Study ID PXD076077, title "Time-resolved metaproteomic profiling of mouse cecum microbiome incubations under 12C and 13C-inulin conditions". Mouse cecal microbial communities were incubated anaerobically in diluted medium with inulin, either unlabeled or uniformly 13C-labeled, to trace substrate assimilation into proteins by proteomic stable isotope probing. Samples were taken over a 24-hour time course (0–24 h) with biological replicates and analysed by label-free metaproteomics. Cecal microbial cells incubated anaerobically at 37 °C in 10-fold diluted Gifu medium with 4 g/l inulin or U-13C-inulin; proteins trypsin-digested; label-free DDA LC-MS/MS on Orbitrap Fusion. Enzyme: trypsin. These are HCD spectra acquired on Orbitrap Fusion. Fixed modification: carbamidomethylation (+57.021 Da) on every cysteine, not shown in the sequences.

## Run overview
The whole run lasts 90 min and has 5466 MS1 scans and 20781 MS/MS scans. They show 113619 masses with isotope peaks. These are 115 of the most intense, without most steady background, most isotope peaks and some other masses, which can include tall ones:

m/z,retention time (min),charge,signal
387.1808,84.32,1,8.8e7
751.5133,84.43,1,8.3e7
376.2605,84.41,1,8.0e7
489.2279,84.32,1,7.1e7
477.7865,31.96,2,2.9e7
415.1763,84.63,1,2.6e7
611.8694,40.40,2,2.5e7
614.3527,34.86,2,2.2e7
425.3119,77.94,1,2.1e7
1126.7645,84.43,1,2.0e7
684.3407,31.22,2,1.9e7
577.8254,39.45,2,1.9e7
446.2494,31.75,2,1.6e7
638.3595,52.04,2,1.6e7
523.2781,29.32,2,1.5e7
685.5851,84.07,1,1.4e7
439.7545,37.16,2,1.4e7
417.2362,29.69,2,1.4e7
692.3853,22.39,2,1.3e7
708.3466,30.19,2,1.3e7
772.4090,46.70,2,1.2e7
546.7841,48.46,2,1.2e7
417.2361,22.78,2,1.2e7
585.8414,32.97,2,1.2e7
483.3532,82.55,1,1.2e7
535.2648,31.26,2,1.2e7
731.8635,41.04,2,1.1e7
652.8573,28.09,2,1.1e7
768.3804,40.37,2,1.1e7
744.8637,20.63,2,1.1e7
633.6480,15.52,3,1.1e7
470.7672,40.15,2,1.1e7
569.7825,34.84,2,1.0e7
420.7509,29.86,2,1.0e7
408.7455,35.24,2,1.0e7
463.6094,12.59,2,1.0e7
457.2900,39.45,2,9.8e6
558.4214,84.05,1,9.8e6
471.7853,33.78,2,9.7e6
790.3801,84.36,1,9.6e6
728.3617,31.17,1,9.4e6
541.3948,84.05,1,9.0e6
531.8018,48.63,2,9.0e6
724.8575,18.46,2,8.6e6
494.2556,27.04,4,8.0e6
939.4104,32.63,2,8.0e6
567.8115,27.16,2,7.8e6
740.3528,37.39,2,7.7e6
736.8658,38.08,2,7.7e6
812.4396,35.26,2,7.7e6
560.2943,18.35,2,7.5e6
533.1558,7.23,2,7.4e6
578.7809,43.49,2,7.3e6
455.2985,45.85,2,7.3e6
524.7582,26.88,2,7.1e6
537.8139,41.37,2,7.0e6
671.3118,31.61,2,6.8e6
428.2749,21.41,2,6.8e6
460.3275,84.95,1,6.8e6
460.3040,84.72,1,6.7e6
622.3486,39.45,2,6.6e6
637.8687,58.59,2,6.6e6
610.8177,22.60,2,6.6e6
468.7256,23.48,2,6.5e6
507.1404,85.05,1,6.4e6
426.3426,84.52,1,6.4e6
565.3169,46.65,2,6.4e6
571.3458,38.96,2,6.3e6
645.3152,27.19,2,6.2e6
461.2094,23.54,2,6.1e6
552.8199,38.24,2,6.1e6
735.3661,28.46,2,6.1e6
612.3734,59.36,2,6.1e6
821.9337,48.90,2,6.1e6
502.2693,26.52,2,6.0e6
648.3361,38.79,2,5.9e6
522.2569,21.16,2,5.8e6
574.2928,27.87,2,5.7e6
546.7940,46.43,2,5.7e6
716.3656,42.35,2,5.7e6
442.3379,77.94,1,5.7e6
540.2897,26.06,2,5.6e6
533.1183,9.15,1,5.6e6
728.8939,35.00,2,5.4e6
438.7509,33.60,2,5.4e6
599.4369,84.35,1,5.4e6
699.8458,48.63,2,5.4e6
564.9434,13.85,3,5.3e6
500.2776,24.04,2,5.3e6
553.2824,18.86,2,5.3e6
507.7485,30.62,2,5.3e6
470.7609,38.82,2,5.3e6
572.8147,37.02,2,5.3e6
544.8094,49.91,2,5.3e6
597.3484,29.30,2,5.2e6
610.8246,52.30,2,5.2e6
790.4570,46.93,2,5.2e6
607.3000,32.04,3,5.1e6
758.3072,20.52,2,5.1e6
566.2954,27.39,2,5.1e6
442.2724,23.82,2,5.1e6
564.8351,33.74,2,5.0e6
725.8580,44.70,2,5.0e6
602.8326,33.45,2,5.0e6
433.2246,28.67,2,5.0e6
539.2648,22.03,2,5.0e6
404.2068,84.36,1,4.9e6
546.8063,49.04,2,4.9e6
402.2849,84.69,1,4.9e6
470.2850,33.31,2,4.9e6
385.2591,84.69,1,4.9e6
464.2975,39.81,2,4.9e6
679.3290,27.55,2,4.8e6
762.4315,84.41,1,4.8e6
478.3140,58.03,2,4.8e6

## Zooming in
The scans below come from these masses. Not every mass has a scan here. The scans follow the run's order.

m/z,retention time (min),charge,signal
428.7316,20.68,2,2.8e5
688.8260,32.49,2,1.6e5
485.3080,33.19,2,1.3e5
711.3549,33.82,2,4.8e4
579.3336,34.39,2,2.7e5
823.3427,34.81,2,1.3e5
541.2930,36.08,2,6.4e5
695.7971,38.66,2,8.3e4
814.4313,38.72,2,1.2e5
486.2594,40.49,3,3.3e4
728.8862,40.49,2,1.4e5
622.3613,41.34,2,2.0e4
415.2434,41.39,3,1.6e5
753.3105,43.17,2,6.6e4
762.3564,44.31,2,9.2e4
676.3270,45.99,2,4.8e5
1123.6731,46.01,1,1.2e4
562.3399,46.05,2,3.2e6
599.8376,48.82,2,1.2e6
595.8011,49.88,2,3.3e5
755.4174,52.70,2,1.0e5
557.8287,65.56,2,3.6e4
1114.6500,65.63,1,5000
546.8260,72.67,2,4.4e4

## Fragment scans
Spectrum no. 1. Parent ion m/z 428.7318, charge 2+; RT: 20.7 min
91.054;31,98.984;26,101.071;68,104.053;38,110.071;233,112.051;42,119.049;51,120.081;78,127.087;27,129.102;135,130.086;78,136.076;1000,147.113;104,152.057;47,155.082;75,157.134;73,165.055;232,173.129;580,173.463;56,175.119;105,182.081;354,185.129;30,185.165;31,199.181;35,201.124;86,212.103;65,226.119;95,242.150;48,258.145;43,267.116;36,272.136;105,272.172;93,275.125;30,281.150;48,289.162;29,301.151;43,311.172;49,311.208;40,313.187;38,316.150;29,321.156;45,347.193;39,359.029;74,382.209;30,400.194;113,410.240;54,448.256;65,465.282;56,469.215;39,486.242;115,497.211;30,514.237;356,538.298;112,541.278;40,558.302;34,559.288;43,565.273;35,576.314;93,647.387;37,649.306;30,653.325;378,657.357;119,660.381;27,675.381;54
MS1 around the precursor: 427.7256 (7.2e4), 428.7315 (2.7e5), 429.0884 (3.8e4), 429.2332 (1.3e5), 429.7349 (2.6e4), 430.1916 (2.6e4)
Rank 1: no peptide assigned

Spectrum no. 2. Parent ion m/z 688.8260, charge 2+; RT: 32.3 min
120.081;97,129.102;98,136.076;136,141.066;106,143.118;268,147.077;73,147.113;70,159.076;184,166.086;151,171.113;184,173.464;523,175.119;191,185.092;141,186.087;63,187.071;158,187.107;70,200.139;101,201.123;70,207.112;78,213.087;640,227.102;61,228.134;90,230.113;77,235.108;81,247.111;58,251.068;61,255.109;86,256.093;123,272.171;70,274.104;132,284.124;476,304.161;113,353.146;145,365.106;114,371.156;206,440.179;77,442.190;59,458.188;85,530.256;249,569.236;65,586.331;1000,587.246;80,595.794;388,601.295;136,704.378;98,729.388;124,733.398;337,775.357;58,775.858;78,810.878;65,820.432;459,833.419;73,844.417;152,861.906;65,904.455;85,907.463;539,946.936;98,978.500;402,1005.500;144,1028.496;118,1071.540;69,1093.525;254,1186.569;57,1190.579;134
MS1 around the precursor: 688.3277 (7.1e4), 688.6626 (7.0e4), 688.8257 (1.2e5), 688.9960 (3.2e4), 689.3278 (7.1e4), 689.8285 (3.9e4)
Rank 1: GEPDASSFPSGGLR
Probability correct: 85%
Other contenders: GEPDASSFPSGGIR 15%
The I/L forms fit the peaks equally well.
Peak annotations (best match):
120.08 immonium F
143.12 int. GL-CO
159.08 a(2)
171.11 int. GL
175.12 y(1)
185.09 int. PS
187.07 b(2)
207.11 int. SF-CO
213.09 int. PD
227.10 int. EP
228.13 int. GGL
235.11 int. SF
256.09 int. DAS-H2O
274.10 int. DAS
284.12 b(3)
371.16 int. PDAS
458.19 int. PDASS
586.33 y(6)
595.79 y(12)++
733.40 y(7)
820.43 y(8)
907.46 y(9)
978.50 y(10)
1093.53 y(11)
1190.58 y(12)

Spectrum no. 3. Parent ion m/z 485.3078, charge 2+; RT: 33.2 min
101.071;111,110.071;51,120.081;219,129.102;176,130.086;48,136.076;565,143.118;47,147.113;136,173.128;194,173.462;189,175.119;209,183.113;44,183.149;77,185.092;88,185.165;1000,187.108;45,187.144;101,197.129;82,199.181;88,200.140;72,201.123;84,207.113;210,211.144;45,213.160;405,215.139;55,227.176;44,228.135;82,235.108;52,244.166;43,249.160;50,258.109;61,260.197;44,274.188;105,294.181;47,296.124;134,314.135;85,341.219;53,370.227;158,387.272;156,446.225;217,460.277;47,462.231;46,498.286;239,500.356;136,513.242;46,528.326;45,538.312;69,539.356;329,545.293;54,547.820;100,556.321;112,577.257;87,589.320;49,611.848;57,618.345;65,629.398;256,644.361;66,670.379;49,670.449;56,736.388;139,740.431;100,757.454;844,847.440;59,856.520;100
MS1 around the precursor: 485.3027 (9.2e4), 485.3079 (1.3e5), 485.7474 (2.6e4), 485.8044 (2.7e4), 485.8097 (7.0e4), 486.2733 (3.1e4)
Rank 1: LVQEILVR
Probability correct: 99%
Other contenders: none
Peak annotations:
101.07 immonium Q
175.12 y(1)
185.17 a(2)
213.16 b(2)
274.19 y(2)
341.22 b(3)
370.23 y(6)-H2O++
387.27 y(3)
500.36 y(4)
629.40 y(5)
740.43 y(6)-NH3
757.45 y(6)
856.52 y(7)

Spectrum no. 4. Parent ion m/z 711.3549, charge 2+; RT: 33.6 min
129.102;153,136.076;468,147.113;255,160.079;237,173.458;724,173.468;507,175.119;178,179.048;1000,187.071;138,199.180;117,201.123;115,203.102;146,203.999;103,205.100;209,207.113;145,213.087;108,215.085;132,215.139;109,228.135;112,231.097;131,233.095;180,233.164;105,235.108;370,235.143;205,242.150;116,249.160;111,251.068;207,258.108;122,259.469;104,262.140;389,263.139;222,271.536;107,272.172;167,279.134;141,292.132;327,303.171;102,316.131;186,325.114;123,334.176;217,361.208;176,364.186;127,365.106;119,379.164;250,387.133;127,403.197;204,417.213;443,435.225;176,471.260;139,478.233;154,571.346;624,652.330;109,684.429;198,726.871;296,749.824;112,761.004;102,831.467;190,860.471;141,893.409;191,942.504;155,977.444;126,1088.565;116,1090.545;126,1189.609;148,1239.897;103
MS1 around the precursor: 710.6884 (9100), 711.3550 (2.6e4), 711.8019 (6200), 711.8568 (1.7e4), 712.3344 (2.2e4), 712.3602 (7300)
Rank 1: MTTEQM(ox)LPIVDK
Probability correct: 99%
Other contenders: none
Peak annotations:
129.10 y(1)-H2O
147.11 y(1)
205.10 a(2)
215.09 b(2)-H2O
233.10 b(2)
262.14 y(2)
316.13 b(3)-H2O
361.21 y(3)
471.26 y(8)-H2O++
571.35 y(5)
684.43 y(6)
831.47 y(7)
942.50 y(8)-NH3
1088.57 y(9)
1189.61 y(10)

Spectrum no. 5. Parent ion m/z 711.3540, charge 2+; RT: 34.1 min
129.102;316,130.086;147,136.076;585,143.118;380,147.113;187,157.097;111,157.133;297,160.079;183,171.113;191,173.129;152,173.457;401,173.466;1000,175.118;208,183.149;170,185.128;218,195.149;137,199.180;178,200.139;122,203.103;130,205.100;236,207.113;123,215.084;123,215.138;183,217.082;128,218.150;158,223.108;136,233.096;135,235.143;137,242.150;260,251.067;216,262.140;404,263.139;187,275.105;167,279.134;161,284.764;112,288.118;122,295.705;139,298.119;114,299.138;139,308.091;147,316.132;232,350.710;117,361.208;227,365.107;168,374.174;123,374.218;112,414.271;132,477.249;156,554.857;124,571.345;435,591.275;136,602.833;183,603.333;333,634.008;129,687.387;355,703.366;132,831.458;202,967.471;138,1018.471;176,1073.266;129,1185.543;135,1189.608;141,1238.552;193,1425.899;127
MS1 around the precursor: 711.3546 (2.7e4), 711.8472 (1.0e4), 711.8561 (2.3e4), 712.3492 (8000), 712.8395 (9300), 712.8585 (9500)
Same precursor as scan 4 and at about the same time. The peaks in common include that scan's b(2), y(1), y(2), y(3), y(5), y(7) and y(10).
Rank 1: MTTEQM(ox)LPIVDK
Probability correct: 99%
Other contenders: none
Peak annotations:
129.10 y(1)-H2O
130.09 y(1)-NH3
147.11 y(1)
205.10 a(2)
215.08 b(2)-H2O
233.10 b(2)
262.14 y(2)
316.13 b(3)-H2O
361.21 y(3)
571.35 y(5)
831.46 y(7)
1189.61 y(10)

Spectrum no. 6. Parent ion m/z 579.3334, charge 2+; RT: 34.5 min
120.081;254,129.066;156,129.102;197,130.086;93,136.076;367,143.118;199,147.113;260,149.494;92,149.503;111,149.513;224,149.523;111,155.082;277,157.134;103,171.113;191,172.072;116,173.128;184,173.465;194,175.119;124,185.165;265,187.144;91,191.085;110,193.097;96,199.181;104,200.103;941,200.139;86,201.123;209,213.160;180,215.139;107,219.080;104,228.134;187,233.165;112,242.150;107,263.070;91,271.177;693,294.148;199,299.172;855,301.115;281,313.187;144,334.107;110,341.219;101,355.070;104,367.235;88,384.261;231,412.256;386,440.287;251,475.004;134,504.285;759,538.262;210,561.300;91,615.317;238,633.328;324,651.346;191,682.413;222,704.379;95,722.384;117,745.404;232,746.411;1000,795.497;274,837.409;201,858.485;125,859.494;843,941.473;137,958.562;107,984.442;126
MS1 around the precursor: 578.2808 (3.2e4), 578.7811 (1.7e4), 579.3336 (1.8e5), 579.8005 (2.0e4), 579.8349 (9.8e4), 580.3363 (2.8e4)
Rank 1: AGAVILEPIM(ox)K
Probability correct: 99%
Other contenders: none
Peak annotations:
129.07 b(2)
129.10 y(1)-H2O
130.09 y(1)-NH3
143.12 int. AV-CO
147.11 y(1)
171.11 int. AV
185.17 int. VI-CO
200.10 b(3)
213.16 int. VI
228.13 int. GAV
271.18 a(4)
294.15 y(2)
299.17 b(4)
341.22 int. GAVI
384.26 a(5)
412.26 b(5)
440.29 y(4)-CH4SO
504.29 y(4)
615.32 y(5)-H2O
633.33 y(5)
682.41 y(6)-CH4SO
746.41 y(6)
795.50 y(7)-CH4SO
859.49 y(7)
958.56 y(8)

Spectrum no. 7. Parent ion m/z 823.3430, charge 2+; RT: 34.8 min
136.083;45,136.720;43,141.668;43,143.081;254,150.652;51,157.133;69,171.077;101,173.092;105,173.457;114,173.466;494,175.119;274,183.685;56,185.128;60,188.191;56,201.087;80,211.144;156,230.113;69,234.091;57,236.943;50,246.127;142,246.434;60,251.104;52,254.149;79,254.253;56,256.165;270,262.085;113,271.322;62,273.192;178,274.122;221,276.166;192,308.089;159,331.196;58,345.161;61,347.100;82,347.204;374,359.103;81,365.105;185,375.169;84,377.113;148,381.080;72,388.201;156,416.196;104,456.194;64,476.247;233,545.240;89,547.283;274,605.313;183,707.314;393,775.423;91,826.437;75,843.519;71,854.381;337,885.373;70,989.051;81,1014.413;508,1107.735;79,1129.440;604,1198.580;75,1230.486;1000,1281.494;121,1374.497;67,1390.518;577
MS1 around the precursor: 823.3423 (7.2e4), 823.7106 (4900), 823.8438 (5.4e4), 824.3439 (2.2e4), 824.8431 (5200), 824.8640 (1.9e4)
Rank 1: AALCTDCFCAEATR
Probability correct: 99%
Other contenders: none
Peak annotations:
143.08 b(2)
157.13 int. AL-CO
173.09 int. AT
175.12 y(1)
185.13 int. AL
201.09 int. AE
234.09 int. CT-CO
246.13 int. LC-CO
256.17 b(3)
262.09 int. CT
274.12 int. LC
276.17 y(2)
345.16 int. ALC
347.20 y(3)
359.10 int. CTD-H2O
375.17 int. LCT
377.11 int. CTD
388.20 a(4)
416.20 b(4)
476.25 y(4)
547.28 y(5)
707.31 y(6)
854.38 y(7)
1014.41 y(8)
1129.44 y(9)
1230.49 y(10)
1390.52 y(11)

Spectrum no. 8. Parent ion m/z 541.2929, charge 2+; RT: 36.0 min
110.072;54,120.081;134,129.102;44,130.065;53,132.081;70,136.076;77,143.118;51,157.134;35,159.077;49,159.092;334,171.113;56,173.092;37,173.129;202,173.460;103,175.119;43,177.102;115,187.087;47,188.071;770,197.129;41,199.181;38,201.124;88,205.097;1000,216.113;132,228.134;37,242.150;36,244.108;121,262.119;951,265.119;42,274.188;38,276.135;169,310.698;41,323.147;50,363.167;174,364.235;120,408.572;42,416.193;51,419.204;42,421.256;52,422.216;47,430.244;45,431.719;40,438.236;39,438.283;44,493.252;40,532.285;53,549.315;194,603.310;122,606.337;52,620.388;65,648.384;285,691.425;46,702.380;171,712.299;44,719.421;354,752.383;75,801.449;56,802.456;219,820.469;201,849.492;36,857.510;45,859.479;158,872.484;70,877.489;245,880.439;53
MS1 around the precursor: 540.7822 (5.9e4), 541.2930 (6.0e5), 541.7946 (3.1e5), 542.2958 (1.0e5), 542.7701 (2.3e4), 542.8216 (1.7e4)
Rank 1: LLHGQVATGW
Probability correct: 99%
Other contenders: none
Peak annotations:
110.07 immonium H
143.12 int. VA-CO
159.08 int. TG
159.09 immonium W
171.11 int. VA
173.09 int. AT
187.09 y(1)-H2O
199.18 a(2)
205.10 y(1)
228.13 int. QV
244.11 y(2)-H2O
262.12 y(2)
323.15 int. HGQ
363.17 y(3)
364.24 b(3)
416.19 y(4)-H2O
419.20 y(8)-H2O++
421.26 b(4)
422.22 int. HGQV
430.24 b(9)-H2O++
532.29 precursor-H2O++
549.32 b(5)
620.39 a(6)
648.38 b(6)
691.43 a(7)
719.42 b(7)
802.46 b(8)-H2O
820.47 b(8)
849.49 a(9)
859.48 b(9)-H2O
877.49 b(9)

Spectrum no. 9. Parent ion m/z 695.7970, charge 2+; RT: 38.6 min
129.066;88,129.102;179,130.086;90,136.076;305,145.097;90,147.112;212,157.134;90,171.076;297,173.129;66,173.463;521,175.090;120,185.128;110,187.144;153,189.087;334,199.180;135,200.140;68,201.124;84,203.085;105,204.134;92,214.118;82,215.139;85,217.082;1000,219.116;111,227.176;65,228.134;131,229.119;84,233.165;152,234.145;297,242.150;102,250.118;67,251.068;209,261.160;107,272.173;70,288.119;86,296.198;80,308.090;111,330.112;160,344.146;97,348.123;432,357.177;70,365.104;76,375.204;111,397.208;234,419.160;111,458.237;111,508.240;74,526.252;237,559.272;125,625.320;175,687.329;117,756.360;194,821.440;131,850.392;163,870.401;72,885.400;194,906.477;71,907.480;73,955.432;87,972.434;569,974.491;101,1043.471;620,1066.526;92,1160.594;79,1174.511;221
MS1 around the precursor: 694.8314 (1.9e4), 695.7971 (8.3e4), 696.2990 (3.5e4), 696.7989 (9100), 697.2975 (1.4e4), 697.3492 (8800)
Rank 1: TDMASEMVEYSK
Probability correct: 99%
Other contenders: none
Peak annotations:
129.10 y(1)-H2O
130.09 y(1)-NH3
136.08 immonium Y
147.11 y(1)
175.09 int. MA-CO
189.09 a(2)
201.12 int. VE-CO
203.09 int. MA
217.08 b(2)
229.12 int. VE
234.15 y(2)
288.12 int. ASE
330.11 b(3)-H2O
348.12 b(3)
397.21 y(3)
419.16 b(4)
508.24 y(4)-H2O
526.25 y(4)
625.32 y(5)
756.36 y(6)
885.40 y(7)
972.43 y(8)
1043.47 y(9)
1174.51 y(10)

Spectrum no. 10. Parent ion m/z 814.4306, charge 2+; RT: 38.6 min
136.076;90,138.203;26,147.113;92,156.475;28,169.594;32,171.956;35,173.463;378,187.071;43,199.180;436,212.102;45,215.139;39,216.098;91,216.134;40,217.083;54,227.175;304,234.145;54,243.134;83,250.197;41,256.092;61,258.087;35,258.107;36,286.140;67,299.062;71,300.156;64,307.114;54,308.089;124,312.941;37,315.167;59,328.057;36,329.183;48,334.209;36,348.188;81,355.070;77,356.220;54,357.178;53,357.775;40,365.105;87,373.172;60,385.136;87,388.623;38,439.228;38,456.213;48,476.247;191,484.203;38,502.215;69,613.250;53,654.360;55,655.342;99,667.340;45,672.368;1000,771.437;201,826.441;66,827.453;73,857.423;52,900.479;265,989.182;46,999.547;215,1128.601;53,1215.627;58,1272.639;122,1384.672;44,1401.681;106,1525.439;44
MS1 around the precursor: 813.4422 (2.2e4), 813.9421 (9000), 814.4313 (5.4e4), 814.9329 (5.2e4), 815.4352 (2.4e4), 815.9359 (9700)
Rank 1: LLEGSEVEVPVGANSK
Probability correct: 99%
Other contenders: none
Peak annotations:
147.11 y(1)
187.07 int. EG
199.18 a(2)
215.14 int. LE-CO
216.13 y(2)-H2O
217.08 int. SE
227.18 b(2)
234.15 y(2)
243.13 int. LE
300.16 int. LEG
348.19 y(3)
356.22 b(3)
373.17 int. GSEV
439.23 int. PVGAN
476.25 y(5)
654.36 y(7)-H2O
655.34 y(7)-NH3
672.37 y(7)
771.44 y(8)
857.42 b(8)
900.48 y(9)
999.55 y(10)
1128.60 y(11)
1215.63 y(12)
1272.64 y(13)
1384.67 y(14)-NH3
1401.68 y(14)

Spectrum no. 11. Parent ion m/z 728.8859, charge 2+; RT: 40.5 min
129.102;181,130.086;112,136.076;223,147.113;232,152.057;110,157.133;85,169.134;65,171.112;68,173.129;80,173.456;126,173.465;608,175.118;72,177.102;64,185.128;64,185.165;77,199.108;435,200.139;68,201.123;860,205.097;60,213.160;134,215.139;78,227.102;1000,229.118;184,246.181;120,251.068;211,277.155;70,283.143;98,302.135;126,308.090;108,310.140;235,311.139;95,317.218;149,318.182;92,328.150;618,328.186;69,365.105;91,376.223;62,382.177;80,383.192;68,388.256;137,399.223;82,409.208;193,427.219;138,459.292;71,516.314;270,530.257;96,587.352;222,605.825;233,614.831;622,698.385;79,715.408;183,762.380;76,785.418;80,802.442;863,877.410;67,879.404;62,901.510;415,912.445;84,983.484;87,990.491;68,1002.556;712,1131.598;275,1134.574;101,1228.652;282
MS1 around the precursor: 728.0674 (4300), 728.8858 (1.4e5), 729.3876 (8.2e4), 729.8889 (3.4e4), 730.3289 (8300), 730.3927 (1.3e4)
Rank 1: DIPETVSQAGAAAVK
Probability correct: 99%
Other contenders: none
Peak annotations:
129.10 y(1)-H2O
130.09 y(1)-NH3
147.11 y(1)
171.11 int. AV
199.11 int. PE-CO
201.12 a(2)
227.10 int. PE
229.12 b(2)
246.18 y(2)
310.14 int. PET-H2O
317.22 y(3)
328.15 int. PET
388.26 y(4)
427.22 int. PETV
459.29 y(5)
516.31 y(6)
587.35 y(7)
605.83 y(13)-H2O++
614.83 y(13)++
698.39 y(8)-NH3
715.41 y(8)
785.42 y(9)-NH3
802.44 y(9)
901.51 y(10)
1002.56 y(11)
1131.60 y(12)
1228.65 y(13)

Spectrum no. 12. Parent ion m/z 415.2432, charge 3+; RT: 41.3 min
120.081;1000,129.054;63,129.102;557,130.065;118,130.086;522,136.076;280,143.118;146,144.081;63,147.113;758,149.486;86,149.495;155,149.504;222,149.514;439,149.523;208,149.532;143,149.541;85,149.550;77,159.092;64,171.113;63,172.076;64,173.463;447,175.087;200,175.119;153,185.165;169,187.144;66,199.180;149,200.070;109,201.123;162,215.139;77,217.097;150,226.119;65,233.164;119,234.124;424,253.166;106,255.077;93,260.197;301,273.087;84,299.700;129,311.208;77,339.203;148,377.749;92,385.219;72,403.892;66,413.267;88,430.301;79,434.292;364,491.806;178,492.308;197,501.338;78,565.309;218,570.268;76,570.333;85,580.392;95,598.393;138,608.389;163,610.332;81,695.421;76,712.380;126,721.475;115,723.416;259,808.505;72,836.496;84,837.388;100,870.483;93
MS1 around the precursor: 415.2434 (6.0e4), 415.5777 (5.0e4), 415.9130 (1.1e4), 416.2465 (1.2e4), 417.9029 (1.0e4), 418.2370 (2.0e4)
Rank 1: NFDLRPAGIIK
Probability correct: 99%
Other contenders: none
Peak annotations:
120.08 immonium F
129.10 y(1)-H2O
130.09 y(1)-NH3
147.11 y(1)
187.14 y(3)++
226.12 int. PAG
234.12 a(2)
260.20 y(2)
299.70 y(6)++
339.20 int. PAGI
377.75 y(7)++
385.22 int. DLR
430.30 y(4)
434.29 y(8)++
491.81 y(9)++
492.31 y(9)++ M+1
501.34 y(5)
598.39 y(6)

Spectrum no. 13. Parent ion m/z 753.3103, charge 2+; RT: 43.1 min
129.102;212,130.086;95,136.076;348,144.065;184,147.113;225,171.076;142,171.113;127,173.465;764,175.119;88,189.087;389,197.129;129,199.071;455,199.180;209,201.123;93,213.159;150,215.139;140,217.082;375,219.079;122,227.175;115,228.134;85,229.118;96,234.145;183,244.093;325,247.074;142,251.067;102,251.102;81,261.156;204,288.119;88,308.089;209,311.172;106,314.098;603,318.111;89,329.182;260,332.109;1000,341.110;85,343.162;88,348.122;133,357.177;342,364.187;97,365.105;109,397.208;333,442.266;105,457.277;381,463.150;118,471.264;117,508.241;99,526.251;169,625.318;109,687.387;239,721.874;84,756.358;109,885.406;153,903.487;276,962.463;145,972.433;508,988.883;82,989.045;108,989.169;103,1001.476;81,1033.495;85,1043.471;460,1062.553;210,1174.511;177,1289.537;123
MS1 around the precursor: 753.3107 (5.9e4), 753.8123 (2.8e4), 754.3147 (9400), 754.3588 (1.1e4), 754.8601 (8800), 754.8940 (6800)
Against scan 9, this peptide measures about 115.03 Da heavier. The peaks in common include scan 9's y(3), y(4), y(5), y(6), y(7), y(8), y(9) and y(10). Moved by the same mass: that scan's b(2) to 332.11 (b(3) here), b(3) to 463.15 (b(4) here).
Rank 1: DTDMASEMVEYSK
Probability correct: 99%
Other contenders: none
Peak annotations:
129.10 y(1)-H2O
130.09 y(1)-NH3
136.08 immonium Y
147.11 y(1)
189.09 a(2)
199.07 b(2)-H2O
201.12 int. VE-CO
217.08 b(2)
219.08 int. DM-CO
229.12 int. VE
234.15 y(2)
247.07 int. DM
251.10 int. YS
288.12 int. ASE
314.10 b(3)-H2O
318.11 int. DMA
332.11 b(3)
348.12 int. TDM
397.21 y(3)
463.15 b(4)
508.24 y(4)-H2O
526.25 y(4)
625.32 y(5)
756.36 y(6)
885.41 y(7)
972.43 y(8)
1043.47 y(9)
1174.51 y(10)
1289.54 y(11)

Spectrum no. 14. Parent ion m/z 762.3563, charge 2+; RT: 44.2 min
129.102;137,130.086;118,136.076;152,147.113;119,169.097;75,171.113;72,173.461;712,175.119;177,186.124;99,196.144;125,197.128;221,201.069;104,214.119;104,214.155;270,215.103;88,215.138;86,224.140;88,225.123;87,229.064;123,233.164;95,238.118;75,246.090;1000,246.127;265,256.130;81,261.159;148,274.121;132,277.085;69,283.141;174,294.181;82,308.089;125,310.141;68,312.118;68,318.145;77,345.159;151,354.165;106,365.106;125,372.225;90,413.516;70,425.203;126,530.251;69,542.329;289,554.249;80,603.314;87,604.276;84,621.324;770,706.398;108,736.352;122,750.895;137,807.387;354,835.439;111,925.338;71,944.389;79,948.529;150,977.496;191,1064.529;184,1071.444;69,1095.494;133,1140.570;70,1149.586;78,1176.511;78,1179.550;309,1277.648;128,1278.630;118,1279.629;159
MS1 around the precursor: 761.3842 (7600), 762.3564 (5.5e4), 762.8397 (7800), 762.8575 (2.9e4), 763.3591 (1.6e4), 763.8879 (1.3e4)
Rank 1: MNVDSGIADPTEFK
Probability correct: 99%
Other contenders: none
Peak annotations:
129.10 y(1)-H2O
130.09 y(1)-NH3
147.11 y(1)
229.06 b(2)-NH3
246.09 b(2)
294.18 y(2)
345.16 b(3)
603.31 y(5)-H2O
621.32 y(5)
736.35 y(6)
807.39 y(7)
977.50 y(9)
1064.53 y(10)
1179.55 y(11)
1278.63 y(12)
1279.63 y(12) M+1

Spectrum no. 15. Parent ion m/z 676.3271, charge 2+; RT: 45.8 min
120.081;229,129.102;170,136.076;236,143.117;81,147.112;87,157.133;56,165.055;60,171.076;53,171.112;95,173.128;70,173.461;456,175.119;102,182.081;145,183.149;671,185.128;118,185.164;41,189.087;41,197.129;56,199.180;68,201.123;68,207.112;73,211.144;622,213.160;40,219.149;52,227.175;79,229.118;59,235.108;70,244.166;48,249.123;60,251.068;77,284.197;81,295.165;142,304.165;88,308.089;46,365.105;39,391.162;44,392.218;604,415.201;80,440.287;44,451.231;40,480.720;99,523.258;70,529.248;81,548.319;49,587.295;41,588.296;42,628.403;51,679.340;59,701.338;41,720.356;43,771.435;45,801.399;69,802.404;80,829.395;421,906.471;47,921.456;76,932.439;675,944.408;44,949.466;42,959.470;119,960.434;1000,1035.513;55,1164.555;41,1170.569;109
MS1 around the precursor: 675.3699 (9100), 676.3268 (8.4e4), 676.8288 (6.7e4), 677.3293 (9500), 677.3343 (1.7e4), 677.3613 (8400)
Rank 1: RPGFEGGQMPLY
Probability correct: 99%
Other contenders: none
Peak annotations:
120.08 immonium F
136.08 immonium Y
182.08 y(1)
295.17 y(2)
391.16 int. GFEG
392.22 y(3)
415.20 b(8)++
480.72 b(9)++
523.26 y(4)
529.25 b(10)++
587.30 b(5)
701.34 b(7)
801.40 a(8)
829.40 b(8)
932.44 a(9)
960.43 b(9)
1170.57 b(11)

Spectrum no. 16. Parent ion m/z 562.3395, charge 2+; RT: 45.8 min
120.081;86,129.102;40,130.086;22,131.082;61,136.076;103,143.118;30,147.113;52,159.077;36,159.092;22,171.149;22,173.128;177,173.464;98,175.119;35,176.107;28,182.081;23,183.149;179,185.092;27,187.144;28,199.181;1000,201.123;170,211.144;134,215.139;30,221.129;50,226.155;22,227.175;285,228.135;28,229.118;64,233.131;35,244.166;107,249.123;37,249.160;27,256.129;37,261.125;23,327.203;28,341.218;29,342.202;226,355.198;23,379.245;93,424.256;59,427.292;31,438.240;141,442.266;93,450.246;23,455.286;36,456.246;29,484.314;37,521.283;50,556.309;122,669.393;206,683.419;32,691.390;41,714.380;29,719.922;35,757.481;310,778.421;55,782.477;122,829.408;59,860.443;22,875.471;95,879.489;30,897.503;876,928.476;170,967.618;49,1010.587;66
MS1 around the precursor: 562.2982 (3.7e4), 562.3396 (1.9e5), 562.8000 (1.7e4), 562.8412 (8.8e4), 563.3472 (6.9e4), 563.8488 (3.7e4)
Rank 1: LIDILNPTPK
Probability correct: 99%
Other contenders: none
Peak annotations:
129.10 y(1)-H2O
130.09 y(1)-NH3
147.11 y(1)
199.18 a(2)
201.12 int. ID-CO
226.16 y(2)-H2O
227.18 b(2)
228.14 int. LN
229.12 int. ID
244.17 y(2)
327.20 y(3)-H2O
341.22 int. ILN
342.20 b(3)
424.26 y(4)-H2O
427.29 a(4)
442.27 y(4)
455.29 b(4)
456.25 int. DILN
556.31 y(5)
669.39 y(6)
782.48 y(7)
879.49 y(8)-H2O
897.50 y(8)
1010.59 y(9)

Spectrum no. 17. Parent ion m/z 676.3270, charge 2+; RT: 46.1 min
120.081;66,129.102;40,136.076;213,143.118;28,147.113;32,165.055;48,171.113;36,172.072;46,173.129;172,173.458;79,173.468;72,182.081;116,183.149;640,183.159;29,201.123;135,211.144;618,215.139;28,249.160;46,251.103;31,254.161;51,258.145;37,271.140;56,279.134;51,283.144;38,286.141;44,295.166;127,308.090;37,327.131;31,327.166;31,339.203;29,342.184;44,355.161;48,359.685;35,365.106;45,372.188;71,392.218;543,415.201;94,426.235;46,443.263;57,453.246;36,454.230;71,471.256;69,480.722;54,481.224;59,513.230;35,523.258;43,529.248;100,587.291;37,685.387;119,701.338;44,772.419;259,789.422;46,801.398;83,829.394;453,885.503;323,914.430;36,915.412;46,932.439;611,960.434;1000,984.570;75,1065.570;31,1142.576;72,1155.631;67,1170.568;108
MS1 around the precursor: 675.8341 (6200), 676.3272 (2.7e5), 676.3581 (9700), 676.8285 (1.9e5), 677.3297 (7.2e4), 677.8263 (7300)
The same precursor as scan 15 and at about the same time. Recurring here: that scan's b(9), b(9)++, b(10)++, b(11), y(1), y(2), y(3) and y(4).
Rank 1: RPGFEGGQMPLY
Probability correct: 99%
Other contenders: none
Peak annotations:
120.08 immonium F
136.08 immonium Y
182.08 y(1)
254.16 b(2)
295.17 y(2)
342.18 int. MPL
392.22 y(3)
415.20 b(8)++
480.72 b(9)++
481.22 b(9)++ M+1
523.26 y(4)
529.25 b(10)++
587.29 b(5)
701.34 b(7)
801.40 a(8)
829.39 b(8)
932.44 a(9)
960.43 b(9)
1142.58 a(11)
1170.57 b(11)

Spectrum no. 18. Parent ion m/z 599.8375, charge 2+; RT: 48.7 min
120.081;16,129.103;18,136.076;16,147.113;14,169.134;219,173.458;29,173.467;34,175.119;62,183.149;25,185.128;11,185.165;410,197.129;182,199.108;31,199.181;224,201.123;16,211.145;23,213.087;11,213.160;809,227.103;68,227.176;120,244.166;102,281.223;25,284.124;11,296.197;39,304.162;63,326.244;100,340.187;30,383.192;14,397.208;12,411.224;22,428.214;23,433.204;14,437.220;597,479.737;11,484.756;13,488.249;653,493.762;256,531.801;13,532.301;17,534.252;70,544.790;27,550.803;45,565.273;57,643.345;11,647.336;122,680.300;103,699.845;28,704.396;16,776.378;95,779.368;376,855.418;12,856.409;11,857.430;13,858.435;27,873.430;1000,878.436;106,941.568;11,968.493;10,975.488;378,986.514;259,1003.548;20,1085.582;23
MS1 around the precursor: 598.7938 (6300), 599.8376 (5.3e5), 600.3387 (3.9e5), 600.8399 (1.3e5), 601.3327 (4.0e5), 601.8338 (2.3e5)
Rank 1: LVIPELTEER
Probability correct: 99%
Other contenders: none
Peak annotations:
175.12 y(1)
183.15 int. IP-CO
185.17 a(2)
199.11 int. PE-CO
211.15 int. IP
213.16 b(2)
227.10 int. PE
304.16 y(2)
326.24 b(3)
340.19 int. IPE
428.21 y(7)-H2O++
433.20 y(3)
437.22 y(7)++
484.76 y(8)-H2O++
493.76 y(8)++
534.25 y(4)
647.34 y(5)
776.38 y(6)
855.42 y(7)-H2O
856.41 y(7)-NH3
873.43 y(7)
986.51 y(8)
1085.58 y(9)

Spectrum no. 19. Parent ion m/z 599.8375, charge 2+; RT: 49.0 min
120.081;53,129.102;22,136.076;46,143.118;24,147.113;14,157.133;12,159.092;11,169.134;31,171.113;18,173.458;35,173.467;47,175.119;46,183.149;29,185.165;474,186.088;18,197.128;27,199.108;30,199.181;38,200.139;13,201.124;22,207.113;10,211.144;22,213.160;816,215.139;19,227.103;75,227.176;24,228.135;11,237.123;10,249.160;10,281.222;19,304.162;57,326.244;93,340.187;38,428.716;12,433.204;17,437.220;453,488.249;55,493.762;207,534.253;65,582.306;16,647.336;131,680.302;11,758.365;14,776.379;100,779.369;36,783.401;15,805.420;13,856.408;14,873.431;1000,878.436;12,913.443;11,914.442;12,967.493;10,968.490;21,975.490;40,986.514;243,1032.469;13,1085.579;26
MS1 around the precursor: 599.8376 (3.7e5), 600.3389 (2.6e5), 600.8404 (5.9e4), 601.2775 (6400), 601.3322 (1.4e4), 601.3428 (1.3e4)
Same precursor as scan 18 and at about the same time. Shared peaks include scan 18's y(4), y(5), y(6), y(7), y(7)++, y(8), y(8)++ and y(9).
Rank 1: LVIPELTEER
Probability correct: 99%
Other contenders: none
Peak annotations:
175.12 y(1)
183.15 int. IP-CO
185.17 a(2)
197.13 int. LT-H2O
199.11 int. PE-CO
211.14 int. IP
213.16 b(2)
215.14 int. LT
227.10 int. PE
304.16 y(2)
326.24 b(3)
340.19 int. IPE
433.20 y(3)
437.22 y(7)++
493.76 y(8)++
534.25 y(4)
647.34 y(5)
758.37 y(6)-H2O
776.38 y(6)
856.41 y(7)-NH3
873.43 y(7)
986.51 y(8)
1085.58 y(9)

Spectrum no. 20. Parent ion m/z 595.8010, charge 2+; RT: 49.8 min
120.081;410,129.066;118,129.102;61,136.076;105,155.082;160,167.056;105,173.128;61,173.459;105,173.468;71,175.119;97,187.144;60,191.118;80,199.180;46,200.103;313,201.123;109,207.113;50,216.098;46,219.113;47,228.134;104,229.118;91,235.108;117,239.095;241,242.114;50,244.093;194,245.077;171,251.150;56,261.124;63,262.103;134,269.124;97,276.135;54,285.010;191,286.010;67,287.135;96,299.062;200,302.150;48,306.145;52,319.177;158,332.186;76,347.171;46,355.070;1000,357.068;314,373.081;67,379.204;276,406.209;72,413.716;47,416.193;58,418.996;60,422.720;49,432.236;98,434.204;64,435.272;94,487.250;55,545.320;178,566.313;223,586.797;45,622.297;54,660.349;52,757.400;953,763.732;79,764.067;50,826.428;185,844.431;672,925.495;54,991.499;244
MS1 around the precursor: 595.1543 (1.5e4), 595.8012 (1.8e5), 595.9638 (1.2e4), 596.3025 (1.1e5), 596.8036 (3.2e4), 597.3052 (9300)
Rank 1: AGAFSPDIAWR
Probability correct: 99%
Other contenders: none
Peak annotations:
120.08 immonium F
129.07 b(2)
175.12 y(1)
191.12 int. AF-CO
200.10 b(3)
201.12 int. DI-CO
207.11 int. FS-CO
219.11 int. AF
229.12 int. DI
235.11 int. FS
276.14 int. GAF
306.15 int. AFS
319.18 a(4)
347.17 b(4)
379.20 y(6)++
406.21 a(5)
413.72 y(7)-H2O++
416.19 b(5)-H2O
422.72 y(7)++
432.24 y(3)
434.20 b(5)
487.25 y(8)-H2O++
545.32 y(4)
586.80 precursor-H2O++
660.35 y(5)
757.40 y(6)
826.43 y(7)-H2O
844.43 y(7)
991.50 y(8)

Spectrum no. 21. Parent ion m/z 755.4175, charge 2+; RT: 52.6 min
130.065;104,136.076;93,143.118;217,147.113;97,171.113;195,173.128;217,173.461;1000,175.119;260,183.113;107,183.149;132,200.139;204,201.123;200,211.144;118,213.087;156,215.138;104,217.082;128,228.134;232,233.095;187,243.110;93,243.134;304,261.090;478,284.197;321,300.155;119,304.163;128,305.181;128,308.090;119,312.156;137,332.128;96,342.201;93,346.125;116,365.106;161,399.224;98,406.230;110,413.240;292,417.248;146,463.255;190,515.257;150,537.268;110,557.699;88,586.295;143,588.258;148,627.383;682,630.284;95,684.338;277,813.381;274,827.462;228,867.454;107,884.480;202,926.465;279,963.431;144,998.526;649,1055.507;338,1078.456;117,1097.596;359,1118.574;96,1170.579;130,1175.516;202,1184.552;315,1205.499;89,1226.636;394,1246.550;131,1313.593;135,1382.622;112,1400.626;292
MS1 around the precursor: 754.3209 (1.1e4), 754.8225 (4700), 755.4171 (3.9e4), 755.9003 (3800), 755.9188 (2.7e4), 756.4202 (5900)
Rank 1: GLLEVNQEPLIER
Probability correct: 99%
Other contenders: none
Peak annotations:
143.12 a(2)
171.11 b(2)
175.12 y(1)
284.20 b(3)
304.16 y(2)
342.20 int. LEV
413.24 b(4)
417.25 y(3)
627.38 y(5)
867.45 y(7)-NH3
884.48 y(7)
998.53 y(8)
1097.60 y(9)
1226.64 y(10)

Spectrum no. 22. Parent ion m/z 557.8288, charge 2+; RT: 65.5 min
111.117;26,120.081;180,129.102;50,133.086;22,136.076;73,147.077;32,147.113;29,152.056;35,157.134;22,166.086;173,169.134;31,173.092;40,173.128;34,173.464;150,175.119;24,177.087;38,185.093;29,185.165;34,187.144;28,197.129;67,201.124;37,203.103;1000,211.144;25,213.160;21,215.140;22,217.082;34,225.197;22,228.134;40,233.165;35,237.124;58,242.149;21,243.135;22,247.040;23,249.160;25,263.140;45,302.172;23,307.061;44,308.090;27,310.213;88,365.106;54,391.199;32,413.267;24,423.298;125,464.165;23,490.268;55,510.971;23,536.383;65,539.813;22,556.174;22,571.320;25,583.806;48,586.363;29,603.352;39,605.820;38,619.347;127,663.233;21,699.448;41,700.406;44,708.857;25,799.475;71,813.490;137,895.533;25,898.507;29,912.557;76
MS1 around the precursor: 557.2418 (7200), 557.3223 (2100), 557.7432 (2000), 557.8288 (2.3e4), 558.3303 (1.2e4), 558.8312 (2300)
Rank 1: LPIVLYNVPS
Probability correct: 98%
Other contenders: none
Peak annotations:
136.08 immonium Y
169.13 int. VP-CO
185.09 y(2)-H2O
185.17 int. IV-CO
197.13 int. VP
203.10 y(2)
211.14 b(2)
213.16 int. IV
302.17 y(3)
310.21 int. PIV
391.20 int. LYN
423.30 b(4)
490.27 int. VLYN
536.38 b(5)
586.36 int. PIVLY
699.45 b(6)
700.41 int. PIVLYN
813.49 b(7)
895.53 b(8)-NH3
912.56 b(8)

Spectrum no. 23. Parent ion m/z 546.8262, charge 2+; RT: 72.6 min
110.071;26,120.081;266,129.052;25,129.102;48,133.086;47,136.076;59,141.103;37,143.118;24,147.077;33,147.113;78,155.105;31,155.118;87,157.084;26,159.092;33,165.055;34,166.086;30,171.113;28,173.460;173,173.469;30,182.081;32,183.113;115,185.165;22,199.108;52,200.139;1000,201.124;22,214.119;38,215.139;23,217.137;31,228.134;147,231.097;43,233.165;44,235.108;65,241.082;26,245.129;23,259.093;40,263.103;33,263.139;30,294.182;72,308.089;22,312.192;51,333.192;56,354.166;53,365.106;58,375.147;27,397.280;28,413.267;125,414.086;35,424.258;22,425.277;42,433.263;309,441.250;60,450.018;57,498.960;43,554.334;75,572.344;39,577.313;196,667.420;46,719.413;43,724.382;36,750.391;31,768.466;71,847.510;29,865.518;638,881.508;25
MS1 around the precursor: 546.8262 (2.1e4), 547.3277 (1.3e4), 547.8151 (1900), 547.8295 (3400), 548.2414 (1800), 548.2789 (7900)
Rank 1: NIPTLLFFK
Probability correct: 35%
Other contenders: NIPTIIFFK 30%; NIPTILFFK 30%
The I/L forms fit the peaks equally well.
Peak annotations (best match):
120.08 immonium F
129.10 y(1)-H2O
147.11 y(1)
171.11 int. PT-CO
199.11 int. PT
200.14 a(2)
215.14 int. TL
228.13 b(2)
294.18 y(2)
312.19 int. IPT
424.26 y(7)-H2O++
425.28 int. IPTL
433.26 y(7)++
441.25 y(3)
554.33 y(4)
572.34 int. PTLLF
667.42 y(5)
719.41 int. PTLLFF
768.47 y(6)
847.51 y(7)-H2O
865.52 y(7)

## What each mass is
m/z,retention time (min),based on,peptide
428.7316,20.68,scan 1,unassigned
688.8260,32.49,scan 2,GEPDASSFPSGGLR
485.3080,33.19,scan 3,LVQEILVR
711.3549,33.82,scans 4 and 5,MTTEQM(ox)LPIVDK
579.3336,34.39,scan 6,AGAVILEPIM(ox)K
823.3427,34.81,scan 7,AALCTDCFCAEATR
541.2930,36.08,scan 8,LLHGQVATGW
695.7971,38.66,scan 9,TDMASEMVEYSK
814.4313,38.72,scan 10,LLEGSEVEVPVGANSK
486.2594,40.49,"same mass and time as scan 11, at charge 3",DIPETVSQAGAAAVK
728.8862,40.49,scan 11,DIPETVSQAGAAAVK
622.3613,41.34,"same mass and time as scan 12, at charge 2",NFDLRPAGIIK
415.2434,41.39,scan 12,NFDLRPAGIIK
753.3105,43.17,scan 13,DTDMASEMVEYSK
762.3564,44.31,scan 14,MNVDSGIADPTEFK
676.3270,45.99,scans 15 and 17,RPGFEGGQMPLY
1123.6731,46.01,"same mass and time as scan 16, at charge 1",LIDILNPTPK
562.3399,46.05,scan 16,LIDILNPTPK
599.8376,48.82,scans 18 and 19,LVIPELTEER
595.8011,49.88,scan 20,AGAFSPDIAWR
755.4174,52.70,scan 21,GLLEVNQEPLIER
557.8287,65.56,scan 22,LPIVLYNVPS
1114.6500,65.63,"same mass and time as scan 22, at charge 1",LPIVLYNVPS
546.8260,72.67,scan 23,NIPTLLFFK (I or L uncertain)